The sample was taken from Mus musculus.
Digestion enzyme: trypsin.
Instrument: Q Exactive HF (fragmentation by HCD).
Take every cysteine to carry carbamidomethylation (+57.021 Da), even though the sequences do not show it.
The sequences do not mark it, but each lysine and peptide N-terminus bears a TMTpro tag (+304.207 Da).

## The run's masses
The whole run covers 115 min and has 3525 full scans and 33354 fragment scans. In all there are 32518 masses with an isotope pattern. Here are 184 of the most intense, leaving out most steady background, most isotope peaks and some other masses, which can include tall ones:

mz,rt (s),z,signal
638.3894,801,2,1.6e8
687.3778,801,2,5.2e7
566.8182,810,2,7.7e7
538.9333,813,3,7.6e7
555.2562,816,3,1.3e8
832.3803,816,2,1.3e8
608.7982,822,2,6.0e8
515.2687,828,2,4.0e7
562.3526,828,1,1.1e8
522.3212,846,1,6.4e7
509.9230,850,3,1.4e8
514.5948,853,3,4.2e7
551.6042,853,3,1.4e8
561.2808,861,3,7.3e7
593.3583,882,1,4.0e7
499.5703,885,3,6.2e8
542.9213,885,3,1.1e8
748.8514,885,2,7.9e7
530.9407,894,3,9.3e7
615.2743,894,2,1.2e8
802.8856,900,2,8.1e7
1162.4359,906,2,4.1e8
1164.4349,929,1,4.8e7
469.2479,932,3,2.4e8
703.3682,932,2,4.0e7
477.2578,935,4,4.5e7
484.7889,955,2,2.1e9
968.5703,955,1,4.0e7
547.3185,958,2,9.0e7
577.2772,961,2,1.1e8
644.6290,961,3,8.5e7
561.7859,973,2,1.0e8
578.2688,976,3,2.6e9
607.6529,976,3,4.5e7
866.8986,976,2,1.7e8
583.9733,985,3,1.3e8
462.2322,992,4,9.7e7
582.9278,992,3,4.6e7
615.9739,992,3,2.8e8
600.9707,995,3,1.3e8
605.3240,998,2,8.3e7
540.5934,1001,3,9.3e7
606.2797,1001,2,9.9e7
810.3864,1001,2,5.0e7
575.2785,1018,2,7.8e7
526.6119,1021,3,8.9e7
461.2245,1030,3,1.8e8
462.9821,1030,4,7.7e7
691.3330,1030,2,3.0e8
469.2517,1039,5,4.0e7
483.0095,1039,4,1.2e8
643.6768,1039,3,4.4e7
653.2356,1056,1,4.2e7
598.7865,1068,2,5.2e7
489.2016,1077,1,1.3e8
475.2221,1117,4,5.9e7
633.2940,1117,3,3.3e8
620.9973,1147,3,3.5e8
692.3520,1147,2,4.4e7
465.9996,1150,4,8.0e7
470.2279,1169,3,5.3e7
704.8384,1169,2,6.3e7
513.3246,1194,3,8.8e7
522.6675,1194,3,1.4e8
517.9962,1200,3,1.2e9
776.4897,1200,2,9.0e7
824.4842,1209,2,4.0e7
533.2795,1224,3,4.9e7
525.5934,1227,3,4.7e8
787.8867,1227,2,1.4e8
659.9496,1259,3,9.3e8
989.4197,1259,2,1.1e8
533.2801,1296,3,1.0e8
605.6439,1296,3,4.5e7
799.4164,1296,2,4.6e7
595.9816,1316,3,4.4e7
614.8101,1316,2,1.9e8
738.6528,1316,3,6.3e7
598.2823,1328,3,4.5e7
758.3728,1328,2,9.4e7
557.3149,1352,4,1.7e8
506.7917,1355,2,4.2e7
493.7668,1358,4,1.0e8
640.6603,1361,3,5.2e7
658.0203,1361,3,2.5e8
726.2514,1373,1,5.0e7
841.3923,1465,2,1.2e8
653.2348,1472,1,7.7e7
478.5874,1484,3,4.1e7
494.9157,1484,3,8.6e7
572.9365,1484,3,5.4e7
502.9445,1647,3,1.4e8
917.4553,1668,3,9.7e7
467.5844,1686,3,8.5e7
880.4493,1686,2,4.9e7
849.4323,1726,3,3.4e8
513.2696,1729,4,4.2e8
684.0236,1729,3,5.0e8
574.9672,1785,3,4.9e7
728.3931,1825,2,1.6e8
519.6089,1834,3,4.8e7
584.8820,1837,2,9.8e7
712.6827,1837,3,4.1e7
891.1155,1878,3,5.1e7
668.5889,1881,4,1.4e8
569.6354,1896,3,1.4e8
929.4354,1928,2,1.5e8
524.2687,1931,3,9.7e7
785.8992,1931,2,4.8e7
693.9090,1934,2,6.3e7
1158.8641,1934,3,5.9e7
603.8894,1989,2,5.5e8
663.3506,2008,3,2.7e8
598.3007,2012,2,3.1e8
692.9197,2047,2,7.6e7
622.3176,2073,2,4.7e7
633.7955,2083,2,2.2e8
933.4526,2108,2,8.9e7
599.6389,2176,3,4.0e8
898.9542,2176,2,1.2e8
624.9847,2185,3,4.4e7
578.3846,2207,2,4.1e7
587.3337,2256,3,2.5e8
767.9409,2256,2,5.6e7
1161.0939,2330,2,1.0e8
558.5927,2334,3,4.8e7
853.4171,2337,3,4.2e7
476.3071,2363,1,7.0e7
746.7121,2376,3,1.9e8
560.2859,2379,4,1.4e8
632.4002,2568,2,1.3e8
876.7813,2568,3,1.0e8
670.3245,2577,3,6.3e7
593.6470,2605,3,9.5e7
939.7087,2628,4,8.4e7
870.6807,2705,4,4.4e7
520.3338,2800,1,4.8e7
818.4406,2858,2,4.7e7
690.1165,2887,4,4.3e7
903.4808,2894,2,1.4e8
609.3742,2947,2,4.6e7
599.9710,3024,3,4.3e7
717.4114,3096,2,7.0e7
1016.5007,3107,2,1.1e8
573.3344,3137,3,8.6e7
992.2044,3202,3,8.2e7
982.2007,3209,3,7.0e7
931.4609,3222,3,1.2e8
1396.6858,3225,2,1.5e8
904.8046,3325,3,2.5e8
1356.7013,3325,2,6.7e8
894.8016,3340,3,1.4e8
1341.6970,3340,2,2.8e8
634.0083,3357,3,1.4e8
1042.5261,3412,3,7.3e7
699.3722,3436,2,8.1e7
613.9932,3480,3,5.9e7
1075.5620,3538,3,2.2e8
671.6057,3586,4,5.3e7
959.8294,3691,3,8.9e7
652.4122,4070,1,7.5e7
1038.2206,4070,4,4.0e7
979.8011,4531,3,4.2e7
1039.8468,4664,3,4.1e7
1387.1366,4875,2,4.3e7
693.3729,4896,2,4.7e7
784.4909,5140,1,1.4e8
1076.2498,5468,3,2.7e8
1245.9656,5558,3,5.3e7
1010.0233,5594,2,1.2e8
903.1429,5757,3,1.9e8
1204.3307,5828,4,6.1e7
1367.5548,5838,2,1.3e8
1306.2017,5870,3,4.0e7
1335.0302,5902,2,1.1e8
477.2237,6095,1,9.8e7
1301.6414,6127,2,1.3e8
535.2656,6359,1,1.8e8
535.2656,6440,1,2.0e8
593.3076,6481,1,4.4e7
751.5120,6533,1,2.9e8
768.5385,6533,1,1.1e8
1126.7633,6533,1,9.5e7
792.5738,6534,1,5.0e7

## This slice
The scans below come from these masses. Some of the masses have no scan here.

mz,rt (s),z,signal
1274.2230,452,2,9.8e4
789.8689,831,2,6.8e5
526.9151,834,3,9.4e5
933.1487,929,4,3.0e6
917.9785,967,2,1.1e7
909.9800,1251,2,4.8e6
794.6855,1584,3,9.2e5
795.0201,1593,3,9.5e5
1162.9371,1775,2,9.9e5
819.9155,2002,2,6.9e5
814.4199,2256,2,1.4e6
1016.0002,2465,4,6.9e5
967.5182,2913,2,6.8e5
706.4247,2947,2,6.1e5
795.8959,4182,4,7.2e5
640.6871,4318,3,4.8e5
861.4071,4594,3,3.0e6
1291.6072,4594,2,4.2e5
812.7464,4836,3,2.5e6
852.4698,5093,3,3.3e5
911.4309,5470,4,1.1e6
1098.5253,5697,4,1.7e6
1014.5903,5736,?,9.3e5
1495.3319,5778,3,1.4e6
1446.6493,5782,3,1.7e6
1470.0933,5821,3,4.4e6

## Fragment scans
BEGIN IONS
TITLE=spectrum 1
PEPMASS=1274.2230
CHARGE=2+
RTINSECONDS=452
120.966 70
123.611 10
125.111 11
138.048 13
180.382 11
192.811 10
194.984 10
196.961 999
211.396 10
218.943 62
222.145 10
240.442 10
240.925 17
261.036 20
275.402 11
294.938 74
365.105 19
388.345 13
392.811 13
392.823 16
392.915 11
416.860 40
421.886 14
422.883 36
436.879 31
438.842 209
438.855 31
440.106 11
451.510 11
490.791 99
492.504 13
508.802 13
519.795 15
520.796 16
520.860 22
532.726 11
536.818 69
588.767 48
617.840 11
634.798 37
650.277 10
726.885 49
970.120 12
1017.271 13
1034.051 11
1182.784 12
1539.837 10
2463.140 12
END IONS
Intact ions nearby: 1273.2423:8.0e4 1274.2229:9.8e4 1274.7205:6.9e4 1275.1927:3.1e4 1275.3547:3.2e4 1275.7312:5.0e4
Suggested sequence: none found

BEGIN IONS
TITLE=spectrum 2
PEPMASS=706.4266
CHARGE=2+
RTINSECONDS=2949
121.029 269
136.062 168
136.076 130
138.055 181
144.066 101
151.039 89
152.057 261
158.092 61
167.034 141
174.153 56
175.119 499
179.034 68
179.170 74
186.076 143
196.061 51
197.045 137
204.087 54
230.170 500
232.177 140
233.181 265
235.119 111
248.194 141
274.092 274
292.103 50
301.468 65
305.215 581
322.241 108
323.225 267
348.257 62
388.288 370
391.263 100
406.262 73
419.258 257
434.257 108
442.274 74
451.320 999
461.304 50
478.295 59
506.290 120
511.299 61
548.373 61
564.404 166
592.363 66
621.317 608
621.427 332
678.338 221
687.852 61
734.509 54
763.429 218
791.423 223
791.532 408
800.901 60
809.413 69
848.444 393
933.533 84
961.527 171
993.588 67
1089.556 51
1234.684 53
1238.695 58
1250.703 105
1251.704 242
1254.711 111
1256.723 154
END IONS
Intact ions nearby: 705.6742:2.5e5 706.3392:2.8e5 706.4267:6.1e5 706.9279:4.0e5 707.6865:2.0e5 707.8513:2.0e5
Suggested sequence: NSDGLGIK, probability 99%
Fragment ions:
305.22: intact tag
391.26: a1
419.26: b1
451.32: y1
478.30: a2
506.29: b2
564.40: y2
621.32: b3
621.43: y3
678.34: b4
734.51: y4
763.43: a5
791.42: b5
791.53: y5
848.44: b6
933.53: a7
961.53: b7
993.59: y7

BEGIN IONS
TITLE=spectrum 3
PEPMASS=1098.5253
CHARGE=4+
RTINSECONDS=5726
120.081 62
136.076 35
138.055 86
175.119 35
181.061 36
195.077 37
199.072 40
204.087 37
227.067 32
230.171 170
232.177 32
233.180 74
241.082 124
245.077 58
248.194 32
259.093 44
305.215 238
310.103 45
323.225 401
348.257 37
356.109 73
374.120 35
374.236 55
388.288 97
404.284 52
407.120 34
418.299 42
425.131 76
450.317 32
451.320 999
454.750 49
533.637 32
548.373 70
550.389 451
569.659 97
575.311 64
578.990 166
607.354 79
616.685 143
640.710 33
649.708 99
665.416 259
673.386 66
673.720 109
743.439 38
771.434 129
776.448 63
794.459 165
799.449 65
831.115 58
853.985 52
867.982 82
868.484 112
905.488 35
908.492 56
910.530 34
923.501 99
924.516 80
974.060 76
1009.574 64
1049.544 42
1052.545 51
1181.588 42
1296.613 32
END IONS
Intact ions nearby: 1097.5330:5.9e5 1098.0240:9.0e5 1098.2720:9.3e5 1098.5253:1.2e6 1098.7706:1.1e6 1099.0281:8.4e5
Suggested sequence: no confident match

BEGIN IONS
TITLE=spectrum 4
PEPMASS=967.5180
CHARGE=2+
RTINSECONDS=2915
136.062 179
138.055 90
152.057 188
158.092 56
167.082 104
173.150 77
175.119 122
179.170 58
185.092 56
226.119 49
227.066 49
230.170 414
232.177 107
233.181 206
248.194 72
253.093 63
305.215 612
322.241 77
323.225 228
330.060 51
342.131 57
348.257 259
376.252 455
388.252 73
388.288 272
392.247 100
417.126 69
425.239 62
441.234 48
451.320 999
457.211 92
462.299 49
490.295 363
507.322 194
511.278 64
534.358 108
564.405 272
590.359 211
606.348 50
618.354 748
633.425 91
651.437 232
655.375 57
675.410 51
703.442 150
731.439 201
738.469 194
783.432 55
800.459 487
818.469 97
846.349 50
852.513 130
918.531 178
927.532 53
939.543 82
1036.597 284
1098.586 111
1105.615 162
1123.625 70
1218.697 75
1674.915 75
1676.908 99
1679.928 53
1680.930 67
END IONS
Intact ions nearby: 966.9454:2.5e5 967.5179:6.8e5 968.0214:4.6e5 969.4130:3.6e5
Suggested sequence: ANQIS(ph)PSNSSLK, probability 99%
Fragment ions:
167.08: internal PS-H2O
185.09: internal PS
305.22: intact tag
348.26: a1
376.25: b1
451.32: y1
462.30: a2
490.30: b2
564.41: y2
590.36: a3
618.35: b3
633.43: y3-H2O
651.44: y3
703.44: a4
731.44: b4
738.47: y4
800.46: b5-H3PO4
852.51: y5
918.53: precursor-H3PO4(2+)
939.54: y6
1036.60: y7
1098.59: b8-H3PO4
1105.62: y8-H3PO4
1218.70: y9-H3PO4

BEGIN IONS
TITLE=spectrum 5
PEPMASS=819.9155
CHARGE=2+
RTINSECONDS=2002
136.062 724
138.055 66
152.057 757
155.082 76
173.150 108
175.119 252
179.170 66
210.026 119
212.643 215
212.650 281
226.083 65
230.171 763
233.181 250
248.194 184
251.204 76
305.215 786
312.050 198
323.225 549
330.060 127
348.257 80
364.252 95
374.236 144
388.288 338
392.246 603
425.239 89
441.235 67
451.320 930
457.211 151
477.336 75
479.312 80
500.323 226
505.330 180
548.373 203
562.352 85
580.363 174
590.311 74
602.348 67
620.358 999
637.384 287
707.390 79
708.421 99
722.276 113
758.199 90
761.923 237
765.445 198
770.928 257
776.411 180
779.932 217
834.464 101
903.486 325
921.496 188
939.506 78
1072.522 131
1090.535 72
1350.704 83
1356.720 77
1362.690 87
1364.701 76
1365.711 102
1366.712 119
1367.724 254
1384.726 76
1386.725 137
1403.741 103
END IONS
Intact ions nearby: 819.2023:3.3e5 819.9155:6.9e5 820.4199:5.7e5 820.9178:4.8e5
Suggested sequence: SLDSS(ph)GAGEK, probability 98%
Fragment ions:
305.22: intact tag
364.25: a1
392.25: b1
451.32: y1
477.34: a2
505.33: b2
562.35: y2-H2O
580.36: y2
602.35: b3-H2O
620.36: b3
637.38: y3
707.39: b4
708.42: y4
765.45: y5
770.93: precursor-H3PO4(2+)
776.41: b5-H3PO4
834.46: y6-H3PO4
921.50: y7-H3PO4
1090.54: b9-H3PO4

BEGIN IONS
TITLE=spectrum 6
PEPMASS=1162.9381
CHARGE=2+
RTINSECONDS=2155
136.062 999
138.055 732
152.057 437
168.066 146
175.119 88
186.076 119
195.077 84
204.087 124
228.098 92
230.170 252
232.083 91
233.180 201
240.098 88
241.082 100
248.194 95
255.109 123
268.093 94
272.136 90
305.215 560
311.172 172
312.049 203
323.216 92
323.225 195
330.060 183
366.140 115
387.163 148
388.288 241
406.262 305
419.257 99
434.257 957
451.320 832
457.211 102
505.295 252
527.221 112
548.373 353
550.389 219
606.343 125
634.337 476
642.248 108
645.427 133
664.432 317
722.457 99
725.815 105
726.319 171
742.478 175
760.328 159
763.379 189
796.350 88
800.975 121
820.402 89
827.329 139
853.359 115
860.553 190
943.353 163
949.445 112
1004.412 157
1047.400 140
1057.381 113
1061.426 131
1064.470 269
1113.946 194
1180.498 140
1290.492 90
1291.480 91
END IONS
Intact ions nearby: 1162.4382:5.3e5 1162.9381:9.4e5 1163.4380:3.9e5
Suggested sequence: unassigned

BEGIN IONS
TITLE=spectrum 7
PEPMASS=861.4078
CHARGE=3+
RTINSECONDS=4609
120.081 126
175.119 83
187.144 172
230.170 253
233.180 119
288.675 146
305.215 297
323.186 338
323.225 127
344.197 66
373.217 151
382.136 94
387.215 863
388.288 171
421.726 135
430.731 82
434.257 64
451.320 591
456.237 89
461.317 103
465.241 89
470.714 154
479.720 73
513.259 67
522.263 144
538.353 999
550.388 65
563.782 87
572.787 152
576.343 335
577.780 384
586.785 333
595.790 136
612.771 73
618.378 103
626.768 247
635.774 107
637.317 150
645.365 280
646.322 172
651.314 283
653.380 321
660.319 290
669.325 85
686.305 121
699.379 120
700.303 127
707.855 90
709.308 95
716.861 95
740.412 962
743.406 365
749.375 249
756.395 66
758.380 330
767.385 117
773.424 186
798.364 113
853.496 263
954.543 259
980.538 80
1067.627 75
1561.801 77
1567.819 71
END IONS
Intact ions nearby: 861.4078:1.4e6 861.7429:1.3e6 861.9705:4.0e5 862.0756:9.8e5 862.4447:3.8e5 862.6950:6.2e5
Suggested sequence: RDS(ph)QSS(ph)NEFLTISDSK, probability 90% / RDS(ph)QS(ph)SNEFLTISDSK, probability 10%
Localization is not certain.
Fragment ions, taking the likeliest candidate:
120.08: imm(F)
288.68: b2(2+)
305.22: intact tag
323.19: b3-H3PO4(2+)
387.22: b4-H3PO4(2+)
430.73: b5-H3PO4(2+)
451.32: y1
461.32: b1
470.71: b5-H2O(2+)
479.72: b5(2+)
538.35: y2
576.34: b2
635.77: b8-H3PO4(2+)
645.37: b3-H3PO4
653.38: y3
709.31: b9-H3PO4(2+)
740.41: y4
773.42: b4-H3PO4
853.50: y5
954.54: y6
1067.63: y7

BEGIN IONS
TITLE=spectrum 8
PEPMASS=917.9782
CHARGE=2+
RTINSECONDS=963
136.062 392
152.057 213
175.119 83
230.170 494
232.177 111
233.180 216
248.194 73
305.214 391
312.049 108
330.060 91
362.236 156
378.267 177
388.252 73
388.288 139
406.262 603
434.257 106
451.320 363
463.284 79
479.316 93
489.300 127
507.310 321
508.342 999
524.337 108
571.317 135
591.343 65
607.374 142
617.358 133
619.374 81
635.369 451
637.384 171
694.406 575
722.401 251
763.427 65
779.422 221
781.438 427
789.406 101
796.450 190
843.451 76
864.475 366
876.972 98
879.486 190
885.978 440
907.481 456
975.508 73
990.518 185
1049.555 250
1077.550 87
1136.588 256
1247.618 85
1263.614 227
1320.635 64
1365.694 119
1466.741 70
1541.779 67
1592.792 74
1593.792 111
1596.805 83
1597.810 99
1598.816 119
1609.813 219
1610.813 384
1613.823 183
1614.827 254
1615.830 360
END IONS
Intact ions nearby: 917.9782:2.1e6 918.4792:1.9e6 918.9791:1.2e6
Suggested sequence: TTQSGQM(ox)SGEGK, probability 99%
Fragment ions:
305.21: intact tag
378.27: a1
406.26: b1
451.32: y1
479.32: a2
489.30: b2-H2O
507.31: b2
508.34: y2
607.37: a3
617.36: b3-H2O
619.37: y3-H2O
635.37: b3
637.38: y3
694.41: y4
722.40: b4
763.43: y5-H2O
779.42: b5
781.44: y5
864.48: y6-CH4SO
879.49: a6
885.98: precursor-CH4SO(2+)
907.48: b6
990.52: b7-CH4SO
1049.56: y8-CH4SO
1077.55: b8-CH4SO
1136.59: y9-CH4SO
1263.61: b10-CH4SO
1320.64: b11-CH4SO
1365.69: y11-CH4SO

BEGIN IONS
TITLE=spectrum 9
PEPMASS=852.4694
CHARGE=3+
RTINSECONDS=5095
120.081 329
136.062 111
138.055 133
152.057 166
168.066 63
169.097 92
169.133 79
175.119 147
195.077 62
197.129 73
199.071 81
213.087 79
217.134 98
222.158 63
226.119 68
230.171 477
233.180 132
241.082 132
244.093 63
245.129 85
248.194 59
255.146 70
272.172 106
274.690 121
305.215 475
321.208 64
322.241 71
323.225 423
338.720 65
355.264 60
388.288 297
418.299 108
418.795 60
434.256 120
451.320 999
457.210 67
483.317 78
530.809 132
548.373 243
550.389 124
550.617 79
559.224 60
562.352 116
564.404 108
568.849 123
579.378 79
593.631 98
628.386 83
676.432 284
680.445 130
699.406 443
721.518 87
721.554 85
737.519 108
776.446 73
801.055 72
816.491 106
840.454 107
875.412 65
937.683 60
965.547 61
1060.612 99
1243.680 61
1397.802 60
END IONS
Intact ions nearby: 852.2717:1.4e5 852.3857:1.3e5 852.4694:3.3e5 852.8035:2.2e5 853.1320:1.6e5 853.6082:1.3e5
Suggested sequence: KVEGNFNPFAS(ph)PQK, probability 99%
Fragment ions:
120.08: imm(F)
305.22: intact tag
338.72: y3(2+)
418.80: b2(2+)
451.32: y1
483.32: b3(2+)
530.81: y7-H3PO4(2+)
562.35: y2-NH3
568.85: b5(2+)
579.38: y2
676.43: y3
699.41: b7(2+)
737.52: b1
816.49: y5-H3PO4
1060.61: y7-H3PO4
1397.80: b7

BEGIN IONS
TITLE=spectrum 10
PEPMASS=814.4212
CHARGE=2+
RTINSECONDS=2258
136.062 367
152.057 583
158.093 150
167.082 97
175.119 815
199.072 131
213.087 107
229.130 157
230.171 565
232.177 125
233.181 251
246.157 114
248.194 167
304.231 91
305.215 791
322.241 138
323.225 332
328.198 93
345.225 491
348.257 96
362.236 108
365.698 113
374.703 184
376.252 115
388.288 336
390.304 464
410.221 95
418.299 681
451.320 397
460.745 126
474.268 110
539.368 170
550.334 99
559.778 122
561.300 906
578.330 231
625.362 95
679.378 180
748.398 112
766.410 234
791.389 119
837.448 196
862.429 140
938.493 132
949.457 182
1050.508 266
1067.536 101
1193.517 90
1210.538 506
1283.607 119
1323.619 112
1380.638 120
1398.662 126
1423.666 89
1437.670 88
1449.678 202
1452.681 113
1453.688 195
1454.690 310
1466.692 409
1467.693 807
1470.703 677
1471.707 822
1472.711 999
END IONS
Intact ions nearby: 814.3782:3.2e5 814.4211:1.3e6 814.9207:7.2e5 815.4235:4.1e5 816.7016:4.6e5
Suggested sequence: LCTSAAESEVTR, probability 99%
Fragment ions:
158.09: y1-NH3
175.12: y1
305.22: intact tag
390.30: a1
418.30: b1
550.33: a2
578.33: b2
679.38: b3
748.40: b4-H2O
766.41: b4
791.39: y7
837.45: b5
862.43: y8
949.46: y9
1050.51: y10
1193.52: y11-NH3
1210.54: y11

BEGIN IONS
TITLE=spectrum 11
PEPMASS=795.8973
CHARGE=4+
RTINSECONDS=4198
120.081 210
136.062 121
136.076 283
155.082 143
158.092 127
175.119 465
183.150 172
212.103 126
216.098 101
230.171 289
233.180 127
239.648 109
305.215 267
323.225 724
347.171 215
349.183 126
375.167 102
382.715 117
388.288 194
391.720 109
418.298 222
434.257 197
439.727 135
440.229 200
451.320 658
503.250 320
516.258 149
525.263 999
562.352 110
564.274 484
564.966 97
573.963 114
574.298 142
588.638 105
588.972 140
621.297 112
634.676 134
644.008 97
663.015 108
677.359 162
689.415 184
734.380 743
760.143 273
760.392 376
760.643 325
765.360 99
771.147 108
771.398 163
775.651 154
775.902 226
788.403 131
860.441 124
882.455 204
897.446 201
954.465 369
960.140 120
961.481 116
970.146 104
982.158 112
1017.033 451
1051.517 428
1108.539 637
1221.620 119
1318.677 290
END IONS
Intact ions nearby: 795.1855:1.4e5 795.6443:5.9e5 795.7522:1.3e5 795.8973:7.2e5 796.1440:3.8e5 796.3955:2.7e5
Suggested sequence: ESSRDTS(ph)PVRSFQPLGPGYGISQSSR as its M+1 isotope, probability 85% / ESSRDT(ph)SPVRSFQPLGPGYGISQSSR as its M+1 isotope, probability 15%
Localization is not certain.
Fragment ions, taking the likeliest candidate:
120.08: imm(F)
136.08: imm(Y)
155.08: internal GP
158.09: y1-NH3
175.12: y1
212.10: internal GPG
216.10: internal SQ
305.22: intact tag
349.18: y3
375.17: internal GPGY
382.72: b4(2+)
434.26: b1
440.23: b5(2+)
525.26: b7-H3PO4(2+)
564.27: y5
621.30: b13(3+)
677.36: y6
734.38: y7
771.15: precursor-H3PO4(4+)
771.40: precursor-H3PO4(4+) isotope
788.40: y15-H2O(2+)
882.46: b13-H3PO4(2+)
897.45: y8
954.47: y9
1017.03: y19(2+)
1051.52: y10
1108.54: y11
1221.62: y12
1318.68: y13

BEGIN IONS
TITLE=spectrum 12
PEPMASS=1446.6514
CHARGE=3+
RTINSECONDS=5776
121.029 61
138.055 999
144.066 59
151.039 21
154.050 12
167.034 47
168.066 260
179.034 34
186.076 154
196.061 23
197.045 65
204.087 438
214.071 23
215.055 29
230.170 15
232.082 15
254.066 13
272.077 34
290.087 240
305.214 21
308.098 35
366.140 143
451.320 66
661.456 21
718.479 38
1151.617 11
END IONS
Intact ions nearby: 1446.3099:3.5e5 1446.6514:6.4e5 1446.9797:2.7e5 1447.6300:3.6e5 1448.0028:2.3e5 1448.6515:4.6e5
Suggested sequence: no peptide assigned

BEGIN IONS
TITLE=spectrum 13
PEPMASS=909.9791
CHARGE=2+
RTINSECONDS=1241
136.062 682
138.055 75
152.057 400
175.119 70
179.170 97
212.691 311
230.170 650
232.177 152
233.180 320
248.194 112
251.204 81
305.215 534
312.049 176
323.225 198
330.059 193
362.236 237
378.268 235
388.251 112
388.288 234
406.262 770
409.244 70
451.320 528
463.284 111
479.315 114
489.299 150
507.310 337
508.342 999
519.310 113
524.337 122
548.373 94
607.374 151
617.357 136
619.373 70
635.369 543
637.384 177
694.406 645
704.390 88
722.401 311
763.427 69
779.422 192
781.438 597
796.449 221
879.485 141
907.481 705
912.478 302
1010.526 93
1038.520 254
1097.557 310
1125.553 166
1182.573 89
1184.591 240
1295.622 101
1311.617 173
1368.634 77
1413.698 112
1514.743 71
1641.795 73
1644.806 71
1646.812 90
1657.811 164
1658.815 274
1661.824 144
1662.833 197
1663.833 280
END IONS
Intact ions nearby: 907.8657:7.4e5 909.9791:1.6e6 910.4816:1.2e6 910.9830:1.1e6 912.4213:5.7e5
Against scan 8, this peptide measures about 16.00 Da lighter. Shared peaks include scan 8's b4, b5, b6, y1, y2, y3, y4 and y5.
Suggested sequence: TTQSGQMSGEGK, probability 99%
Fragment ions:
305.22: intact tag
378.27: a1
406.26: b1
451.32: y1
479.32: a2
489.30: b2-H2O
507.31: b2
508.34: y2
607.37: a3
617.36: b3-H2O
619.37: y3-H2O
635.37: b3
637.38: y3
694.41: y4
704.39: b4-H2O
722.40: b4
763.43: y5-H2O
779.42: b5
781.44: y5
879.49: a6
907.48: b6
912.48: y6
1010.53: a7
1038.52: b7
1097.56: y8
1125.55: b8
1182.57: b9
1184.59: y9
1295.62: y10-NH3
1311.62: b10
1368.63: b11
1413.70: y11

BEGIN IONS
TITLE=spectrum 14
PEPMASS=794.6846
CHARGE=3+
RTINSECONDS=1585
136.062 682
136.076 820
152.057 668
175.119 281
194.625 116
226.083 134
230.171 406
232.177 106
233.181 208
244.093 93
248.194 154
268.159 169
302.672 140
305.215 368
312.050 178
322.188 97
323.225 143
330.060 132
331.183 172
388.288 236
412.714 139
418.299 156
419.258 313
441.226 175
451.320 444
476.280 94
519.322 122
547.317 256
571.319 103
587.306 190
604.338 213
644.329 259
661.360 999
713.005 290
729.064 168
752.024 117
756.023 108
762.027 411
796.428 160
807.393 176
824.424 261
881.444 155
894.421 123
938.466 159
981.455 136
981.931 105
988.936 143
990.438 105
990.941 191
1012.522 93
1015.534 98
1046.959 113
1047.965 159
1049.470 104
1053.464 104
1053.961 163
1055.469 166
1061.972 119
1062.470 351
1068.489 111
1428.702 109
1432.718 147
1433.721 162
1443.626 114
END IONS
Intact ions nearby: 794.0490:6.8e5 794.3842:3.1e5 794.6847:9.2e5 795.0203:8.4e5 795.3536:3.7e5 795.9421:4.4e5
Suggested sequence: NQGGYGGSSSSSSYGS(ph)GRRF, probability 35% / NQGGYGGSSSSSS(ph)YGSGRRF, probability 10% / NQGGYGGSSSSS(ph)SYGSGRRF, probability 10% / NQGGYGGSSSS(ph)SSYGSGRRF, probability 10%
Localization is not certain.
Fragment ions, taking the likeliest candidate:
136.08: imm(Y)
268.16: y4(2+)
302.67: y5-H3PO4(2+)
305.22: intact tag
322.19: y2
331.18: y6-H3PO4(2+)
412.71: y7-H3PO4(2+)
419.26: b1
519.32: a2
547.32: b2
587.31: b3-NH3
604.34: b3
644.33: b4-NH3
661.36: b4
762.03: precursor-H3PO4(3+)
796.43: a5
807.39: b5-NH3
824.42: b5
881.44: b6
938.47: b7
1443.63: b13-NH3

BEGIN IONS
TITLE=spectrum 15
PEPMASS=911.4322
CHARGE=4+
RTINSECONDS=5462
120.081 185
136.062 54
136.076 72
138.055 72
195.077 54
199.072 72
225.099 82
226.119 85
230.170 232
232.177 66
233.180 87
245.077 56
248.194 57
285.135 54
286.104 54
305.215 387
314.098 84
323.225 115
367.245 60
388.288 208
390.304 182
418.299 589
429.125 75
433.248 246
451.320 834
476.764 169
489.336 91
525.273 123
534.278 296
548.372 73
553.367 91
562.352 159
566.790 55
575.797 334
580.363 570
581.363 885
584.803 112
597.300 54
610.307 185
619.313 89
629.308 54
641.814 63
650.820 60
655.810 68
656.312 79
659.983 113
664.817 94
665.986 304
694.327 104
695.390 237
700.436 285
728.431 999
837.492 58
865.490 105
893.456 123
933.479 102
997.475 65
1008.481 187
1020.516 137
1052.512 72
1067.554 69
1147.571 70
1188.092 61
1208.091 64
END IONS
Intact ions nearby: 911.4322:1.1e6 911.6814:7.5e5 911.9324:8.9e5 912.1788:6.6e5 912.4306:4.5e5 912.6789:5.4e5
Suggested sequence: LYFHSDTCLPLRPQEM(ox)EVDS(ph)EDEK, probability 98%
Fragment ions:
120.08: imm(F)
136.08: imm(Y)
225.10: internal HS
226.12: internal PQ
245.08: internal ED
285.14: internal FH
305.22: intact tag
367.25: internal PLR
390.30: a1
418.30: b1
433.25: b4(2+)
451.32: y1
476.76: b5(2+)
525.27: b6-H2O(2+)
534.28: b6(2+)
553.37: a2
562.35: y2-H2O
575.80: b7-H2O(2+)
580.36: y2
581.36: b2
584.80: b7(2+)
655.81: b8-H2O(2+)
656.31: b8-H2O(2+) isotope
664.82: b8(2+)
695.39: y3
700.44: a3
728.43: b3
837.49: a4
865.49: b4
893.46: y5-H3PO4
1008.48: y6-H3PO4
1052.51: y15-H3PO4(2+)
1067.55: b6

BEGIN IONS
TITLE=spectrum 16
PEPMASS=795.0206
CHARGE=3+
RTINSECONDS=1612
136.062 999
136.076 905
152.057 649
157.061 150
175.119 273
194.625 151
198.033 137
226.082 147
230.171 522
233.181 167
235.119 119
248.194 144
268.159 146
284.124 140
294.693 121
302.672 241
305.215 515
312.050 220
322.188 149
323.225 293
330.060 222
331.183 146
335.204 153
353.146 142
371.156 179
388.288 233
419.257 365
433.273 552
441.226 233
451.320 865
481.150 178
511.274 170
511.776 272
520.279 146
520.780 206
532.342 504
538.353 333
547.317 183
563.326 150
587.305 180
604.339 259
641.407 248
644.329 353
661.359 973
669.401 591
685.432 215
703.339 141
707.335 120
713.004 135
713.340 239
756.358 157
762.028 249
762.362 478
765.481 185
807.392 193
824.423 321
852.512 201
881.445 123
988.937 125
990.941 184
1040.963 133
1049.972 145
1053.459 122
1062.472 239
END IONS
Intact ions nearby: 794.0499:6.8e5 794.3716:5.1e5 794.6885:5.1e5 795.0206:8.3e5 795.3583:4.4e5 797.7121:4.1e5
Suggested sequence: NQGGYGGSSSSSSYGS(ph)GRRF as its M+1 isotope, probability 20% / NQGGYGGS(ph)SSSSSYGSGRRF as its M+1 isotope, probability 15% / NQGGYGGSSSSSS(ph)YGSGRRF as its M+1 isotope, probability 10% / NQGGYGGSSSSS(ph)SYGSGRRF as its M+1 isotope, probability 10%
Localization is not certain.
Fragment ions, taking the likeliest candidate:
136.08: imm(Y)
268.16: y4(2+)
302.67: y5-H3PO4(2+)
305.22: intact tag
322.19: y2
331.18: y6-H3PO4(2+)
419.26: b1
547.32: b2
604.34: b3
644.33: b4-NH3
661.36: b4
762.03: precursor-H3PO4(3+)
762.36: precursor-H3PO4(3+) isotope
807.39: b5-NH3
824.42: b5
881.45: b6

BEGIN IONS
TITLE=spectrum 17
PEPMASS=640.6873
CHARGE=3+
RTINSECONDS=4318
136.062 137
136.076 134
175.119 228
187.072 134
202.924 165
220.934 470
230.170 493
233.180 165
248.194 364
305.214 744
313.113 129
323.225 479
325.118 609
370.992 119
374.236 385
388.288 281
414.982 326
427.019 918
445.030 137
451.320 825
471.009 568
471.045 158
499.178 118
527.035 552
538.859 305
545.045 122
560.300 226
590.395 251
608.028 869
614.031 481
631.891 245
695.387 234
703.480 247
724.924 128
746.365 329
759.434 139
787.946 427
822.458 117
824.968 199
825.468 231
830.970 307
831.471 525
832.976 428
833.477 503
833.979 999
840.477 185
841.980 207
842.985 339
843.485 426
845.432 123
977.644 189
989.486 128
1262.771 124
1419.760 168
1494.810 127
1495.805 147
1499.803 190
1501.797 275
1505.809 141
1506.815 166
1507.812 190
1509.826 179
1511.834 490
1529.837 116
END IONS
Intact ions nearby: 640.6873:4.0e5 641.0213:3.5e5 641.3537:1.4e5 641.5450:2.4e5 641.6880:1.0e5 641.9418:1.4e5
Suggested sequence: S(ph)GEGEVSGLLRK, probability 99%
Fragment ions:
305.21: intact tag
451.32: y1
538.86: y7(2+)
560.30: b3-H3PO4
590.40: y2-NH3
608.03: precursor-H3PO4(3+)
631.89: y9(2+)
703.48: y3-NH3
724.92: y11(2+)
746.37: b5-H3PO4
845.43: b6-H3PO4
977.64: y6
989.49: b8-H3PO4
1262.77: y9

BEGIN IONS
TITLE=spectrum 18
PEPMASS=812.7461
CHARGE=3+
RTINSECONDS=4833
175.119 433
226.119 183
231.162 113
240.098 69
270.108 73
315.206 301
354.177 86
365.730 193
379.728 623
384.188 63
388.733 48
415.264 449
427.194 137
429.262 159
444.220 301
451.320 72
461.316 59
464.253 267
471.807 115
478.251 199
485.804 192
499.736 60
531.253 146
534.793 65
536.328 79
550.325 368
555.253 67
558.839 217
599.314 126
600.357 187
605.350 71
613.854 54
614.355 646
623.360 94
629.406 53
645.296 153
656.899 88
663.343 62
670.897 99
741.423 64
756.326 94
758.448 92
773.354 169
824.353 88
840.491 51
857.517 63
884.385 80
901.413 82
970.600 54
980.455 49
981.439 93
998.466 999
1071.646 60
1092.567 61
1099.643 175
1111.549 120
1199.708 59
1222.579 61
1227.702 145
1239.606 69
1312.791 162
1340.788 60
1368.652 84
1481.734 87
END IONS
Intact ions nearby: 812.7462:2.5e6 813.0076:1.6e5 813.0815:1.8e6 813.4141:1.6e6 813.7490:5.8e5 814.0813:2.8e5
Suggested sequence: RVS(ph)EVLEQLPQQNSPGDR, probability 99%
Fragment ions:
175.12: y1
226.12: internal PQ
231.16: b1(2+)
270.11: internal PGD
315.21: b3-H3PO4(2+)
354.18: internal PQQ
379.73: b4-H3PO4(2+)
427.19: y4-NH3
429.26: b5-H3PO4(2+)
444.22: y4
461.32: b1
478.25: b5(2+)
485.80: b6-H3PO4(2+)
499.74: y9(2+)
531.25: y5
534.79: b6(2+)
550.33: b7-H3PO4(2+)
555.25: internal PQQNS
599.31: b7(2+)
614.36: b8-H3PO4(2+)
629.41: b3-H3PO4
645.30: y6
663.34: b8(2+)
670.90: b9-H3PO4(2+)
756.33: y7-NH3
758.45: b4-H3PO4
773.35: y7
857.52: b5-H3PO4
884.39: y8-NH3
901.41: y8
970.60: b6-H3PO4
980.46: y9-H2O
981.44: y9-NH3
998.47: y9
1099.64: b7-H3PO4
1111.55: y10
1222.58: y11-NH3
1227.70: b8-H3PO4
1239.61: y11
1340.79: b9-H3PO4
1368.65: y12
1481.73: y13

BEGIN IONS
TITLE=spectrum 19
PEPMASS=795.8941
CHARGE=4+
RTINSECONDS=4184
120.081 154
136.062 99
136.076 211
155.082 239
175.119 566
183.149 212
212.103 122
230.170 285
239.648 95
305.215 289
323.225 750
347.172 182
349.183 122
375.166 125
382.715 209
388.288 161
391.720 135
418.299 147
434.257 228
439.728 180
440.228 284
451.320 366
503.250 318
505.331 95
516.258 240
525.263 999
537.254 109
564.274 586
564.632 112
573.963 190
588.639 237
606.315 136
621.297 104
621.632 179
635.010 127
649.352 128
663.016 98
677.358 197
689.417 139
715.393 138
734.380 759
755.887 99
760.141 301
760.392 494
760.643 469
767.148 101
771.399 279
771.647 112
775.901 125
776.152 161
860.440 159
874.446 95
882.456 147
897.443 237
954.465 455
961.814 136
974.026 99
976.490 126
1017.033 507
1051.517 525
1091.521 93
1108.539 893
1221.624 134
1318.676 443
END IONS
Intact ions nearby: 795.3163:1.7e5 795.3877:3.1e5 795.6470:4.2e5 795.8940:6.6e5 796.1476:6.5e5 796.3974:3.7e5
Suggested sequence: ESSRDTS(ph)PVRSFQPLGPGYGISQSSR as its M+1 isotope, probability 80% / ESSRDT(ph)SPVRSFQPLGPGYGISQSSR as its M+1 isotope, probability 15%
Localization is not certain.
Fragment ions, taking the likeliest candidate:
120.08: imm(F)
136.08: imm(Y)
155.08: internal GP
175.12: y1
212.10: internal GPG
305.22: intact tag
349.18: y3
375.17: internal GPGY
382.72: b4(2+)
434.26: b1
440.23: b5(2+)
525.26: b7-H3PO4(2+)
564.27: y5
621.30: b13(3+)
621.63: b13(3+) isotope
677.36: y6
715.39: internal PVRSFQ
734.38: y7
882.46: b13-H3PO4(2+)
897.44: y8
954.47: y9
1017.03: y19(2+)
1051.52: y10
1091.52: y11-NH3
1108.54: y11
1221.62: y12
1318.68: y13

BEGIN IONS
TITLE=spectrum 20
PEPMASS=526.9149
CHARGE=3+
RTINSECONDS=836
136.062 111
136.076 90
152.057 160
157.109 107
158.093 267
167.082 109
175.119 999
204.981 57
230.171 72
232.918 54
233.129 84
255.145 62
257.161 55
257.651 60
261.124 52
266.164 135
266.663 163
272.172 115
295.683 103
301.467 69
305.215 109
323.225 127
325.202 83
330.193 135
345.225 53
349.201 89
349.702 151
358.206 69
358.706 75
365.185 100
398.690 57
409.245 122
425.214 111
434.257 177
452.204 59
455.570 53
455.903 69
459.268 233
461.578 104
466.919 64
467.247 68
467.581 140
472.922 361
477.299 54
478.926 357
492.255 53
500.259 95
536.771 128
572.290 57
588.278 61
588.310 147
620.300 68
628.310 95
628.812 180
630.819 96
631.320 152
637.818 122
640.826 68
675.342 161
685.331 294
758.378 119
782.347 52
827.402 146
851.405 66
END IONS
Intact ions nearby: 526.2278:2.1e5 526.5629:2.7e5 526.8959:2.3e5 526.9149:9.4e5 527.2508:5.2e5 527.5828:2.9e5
Suggested sequence: ERS(ph)M(ox)SENAVR, probability 99%
Fragment ions:
157.11: y1-H2O
158.09: y1-NH3
175.12: y1
257.16: y2-NH3
295.68: b2(2+)
305.22: intact tag
330.19: b3-H3PO4(2+)
345.23: y3
434.26: b1
459.27: y4
588.31: y5
675.34: y6
758.38: y7-CH4SO

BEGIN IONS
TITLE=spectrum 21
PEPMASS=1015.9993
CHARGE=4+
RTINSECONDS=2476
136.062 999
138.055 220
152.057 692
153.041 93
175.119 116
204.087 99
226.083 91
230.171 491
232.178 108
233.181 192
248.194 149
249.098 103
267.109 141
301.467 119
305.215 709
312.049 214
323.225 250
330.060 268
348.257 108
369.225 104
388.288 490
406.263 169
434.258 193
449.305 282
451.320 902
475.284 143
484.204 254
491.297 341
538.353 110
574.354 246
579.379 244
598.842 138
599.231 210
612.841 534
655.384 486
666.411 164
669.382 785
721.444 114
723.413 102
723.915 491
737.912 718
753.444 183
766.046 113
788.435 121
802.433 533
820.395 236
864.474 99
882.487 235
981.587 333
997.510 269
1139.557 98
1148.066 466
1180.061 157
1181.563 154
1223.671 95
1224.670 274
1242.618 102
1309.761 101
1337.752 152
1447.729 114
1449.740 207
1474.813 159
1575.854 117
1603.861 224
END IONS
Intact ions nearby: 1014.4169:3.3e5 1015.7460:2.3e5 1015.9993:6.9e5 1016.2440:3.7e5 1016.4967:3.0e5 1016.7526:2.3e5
Suggested sequence: EKDENLHEPPSSDDM(ox)KS(ph)DDESSQK as its M+1 isotope, probability 65% / EKDENLHEPPSS(ph)DDM(ox)KSDDESSQK as its M+1 isotope, probability 15% / EKDENLHEPPS(ph)SDDM(ox)KSDDESSQK as its M+1 isotope, probability 15%
Localization is not certain.
Fragment ions, taking the likeliest candidate:
249.10: internal HE-H2O
267.11: internal HE
305.22: intact tag
406.26: a1
434.26: b1
451.32: y1
484.20: internal PPSSD
491.30: b3(2+)
579.38: y2
599.23: internal PPSSDD
612.84: b5(2+)
666.41: y3
669.38: b6(2+)
737.91: b7(2+)
753.44: y4
802.43: b8(2+)
864.47: y5-H2O
882.49: y5
981.59: b3
997.51: y6
1180.06: y16-H3PO4(2+)
1181.56: y8-H3PO4
1224.67: b5
1309.76: a6
1337.75: b6
1474.81: b7
1575.85: a8
1603.86: b8

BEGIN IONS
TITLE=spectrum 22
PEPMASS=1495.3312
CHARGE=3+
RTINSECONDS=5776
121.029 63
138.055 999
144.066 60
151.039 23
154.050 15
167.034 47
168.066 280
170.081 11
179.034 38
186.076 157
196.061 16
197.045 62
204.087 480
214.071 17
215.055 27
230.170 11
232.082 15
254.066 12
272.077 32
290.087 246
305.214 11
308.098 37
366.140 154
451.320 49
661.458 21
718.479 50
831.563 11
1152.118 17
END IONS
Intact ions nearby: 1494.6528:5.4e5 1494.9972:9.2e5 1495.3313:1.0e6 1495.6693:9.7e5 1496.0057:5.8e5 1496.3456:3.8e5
Suggested sequence: unassigned

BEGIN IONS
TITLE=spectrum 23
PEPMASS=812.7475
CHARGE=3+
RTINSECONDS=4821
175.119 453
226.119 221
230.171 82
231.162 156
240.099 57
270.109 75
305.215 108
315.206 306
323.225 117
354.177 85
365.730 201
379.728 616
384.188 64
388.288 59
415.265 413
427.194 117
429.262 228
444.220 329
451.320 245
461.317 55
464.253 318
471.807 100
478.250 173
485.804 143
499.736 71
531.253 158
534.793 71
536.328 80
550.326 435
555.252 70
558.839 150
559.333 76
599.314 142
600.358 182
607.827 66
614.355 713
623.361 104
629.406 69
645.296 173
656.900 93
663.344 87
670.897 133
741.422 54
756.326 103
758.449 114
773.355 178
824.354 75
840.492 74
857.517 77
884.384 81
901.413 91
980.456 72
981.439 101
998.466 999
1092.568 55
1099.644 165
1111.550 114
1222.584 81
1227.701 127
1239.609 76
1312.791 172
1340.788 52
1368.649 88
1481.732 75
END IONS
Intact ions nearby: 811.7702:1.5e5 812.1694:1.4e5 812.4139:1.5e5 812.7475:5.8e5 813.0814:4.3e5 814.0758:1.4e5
The same precursor as scan 18 and at about the same time. The peaks in common include scan 18's y7, y8, y9, y9(2+), y10, y11, y12 and y13.
Suggested sequence: RVS(ph)EVLEQLPQQNSPGDR, probability 99%
Fragment ions:
175.12: y1
226.12: internal PQ
231.16: b1(2+)
270.11: internal PGD
305.22: intact tag
315.21: b3-H3PO4(2+)
354.18: internal PQQ
379.73: b4-H3PO4(2+)
427.19: y4-NH3
429.26: b5-H3PO4(2+)
444.22: y4
461.32: b1
478.25: b5(2+)
485.80: b6-H3PO4(2+)
499.74: y9(2+)
531.25: y5
534.79: b6(2+)
550.33: b7-H3PO4(2+)
555.25: internal PQQNS
599.31: b7(2+)
614.36: b8-H3PO4(2+)
629.41: b3-H3PO4
645.30: y6
663.34: b8(2+)
670.90: b9-H3PO4(2+)
756.33: y7-NH3
758.45: b4-H3PO4
773.36: y7
857.52: b5-H3PO4
884.38: y8-NH3
901.41: y8
980.46: y9-H2O
981.44: y9-NH3
998.47: y9
1099.64: b7-H3PO4
1111.55: y10
1222.58: y11-NH3
1227.70: b8-H3PO4
1239.61: y11
1340.79: b9-H3PO4
1368.65: y12
1481.73: y13

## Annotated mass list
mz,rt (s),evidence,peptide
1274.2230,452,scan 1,unknown
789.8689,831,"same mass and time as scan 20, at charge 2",ERS(ph)M(ox)SENAVR
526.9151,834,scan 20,ERS(ph)M(ox)SENAVR
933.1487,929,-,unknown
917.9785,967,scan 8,TTQSGQM(ox)SGEGK
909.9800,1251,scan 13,TTQSGQMSGEGK
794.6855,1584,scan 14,NQGGYGGSSSSSSYGS(ph)GRRF (only a guess)
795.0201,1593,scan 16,NQGGYGGSSSSSSYGS(ph)GRRF as its M+1 isotope (only a guess)
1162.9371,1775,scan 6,unknown
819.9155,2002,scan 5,SLDSS(ph)GAGEK
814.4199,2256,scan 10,LCTSAAESEVTR
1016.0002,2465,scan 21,EKDENLHEPPSSDDM(ox)KS(ph)DDESSQK as its M+1 isotope (site uncertain)
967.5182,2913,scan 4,ANQIS(ph)PSNSSLK
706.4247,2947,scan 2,NSDGLGIK
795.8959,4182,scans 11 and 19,ESSRDTS(ph)PVRSFQPLGPGYGISQSSR as its M+1 isotope (site uncertain)
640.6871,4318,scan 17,S(ph)GEGEVSGLLRK
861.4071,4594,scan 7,RDS(ph)QSS(ph)NEFLTISDSK (site uncertain)
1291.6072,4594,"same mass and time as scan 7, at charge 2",RDS(ph)QSS(ph)NEFLTISDSK (site uncertain)
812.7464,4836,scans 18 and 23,RVS(ph)EVLEQLPQQNSPGDR
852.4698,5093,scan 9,KVEGNFNPFAS(ph)PQK
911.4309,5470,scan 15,LYFHSDTCLPLRPQEM(ox)EVDS(ph)EDEK
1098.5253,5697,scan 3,unknown
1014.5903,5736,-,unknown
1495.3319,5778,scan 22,unknown
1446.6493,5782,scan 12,unknown
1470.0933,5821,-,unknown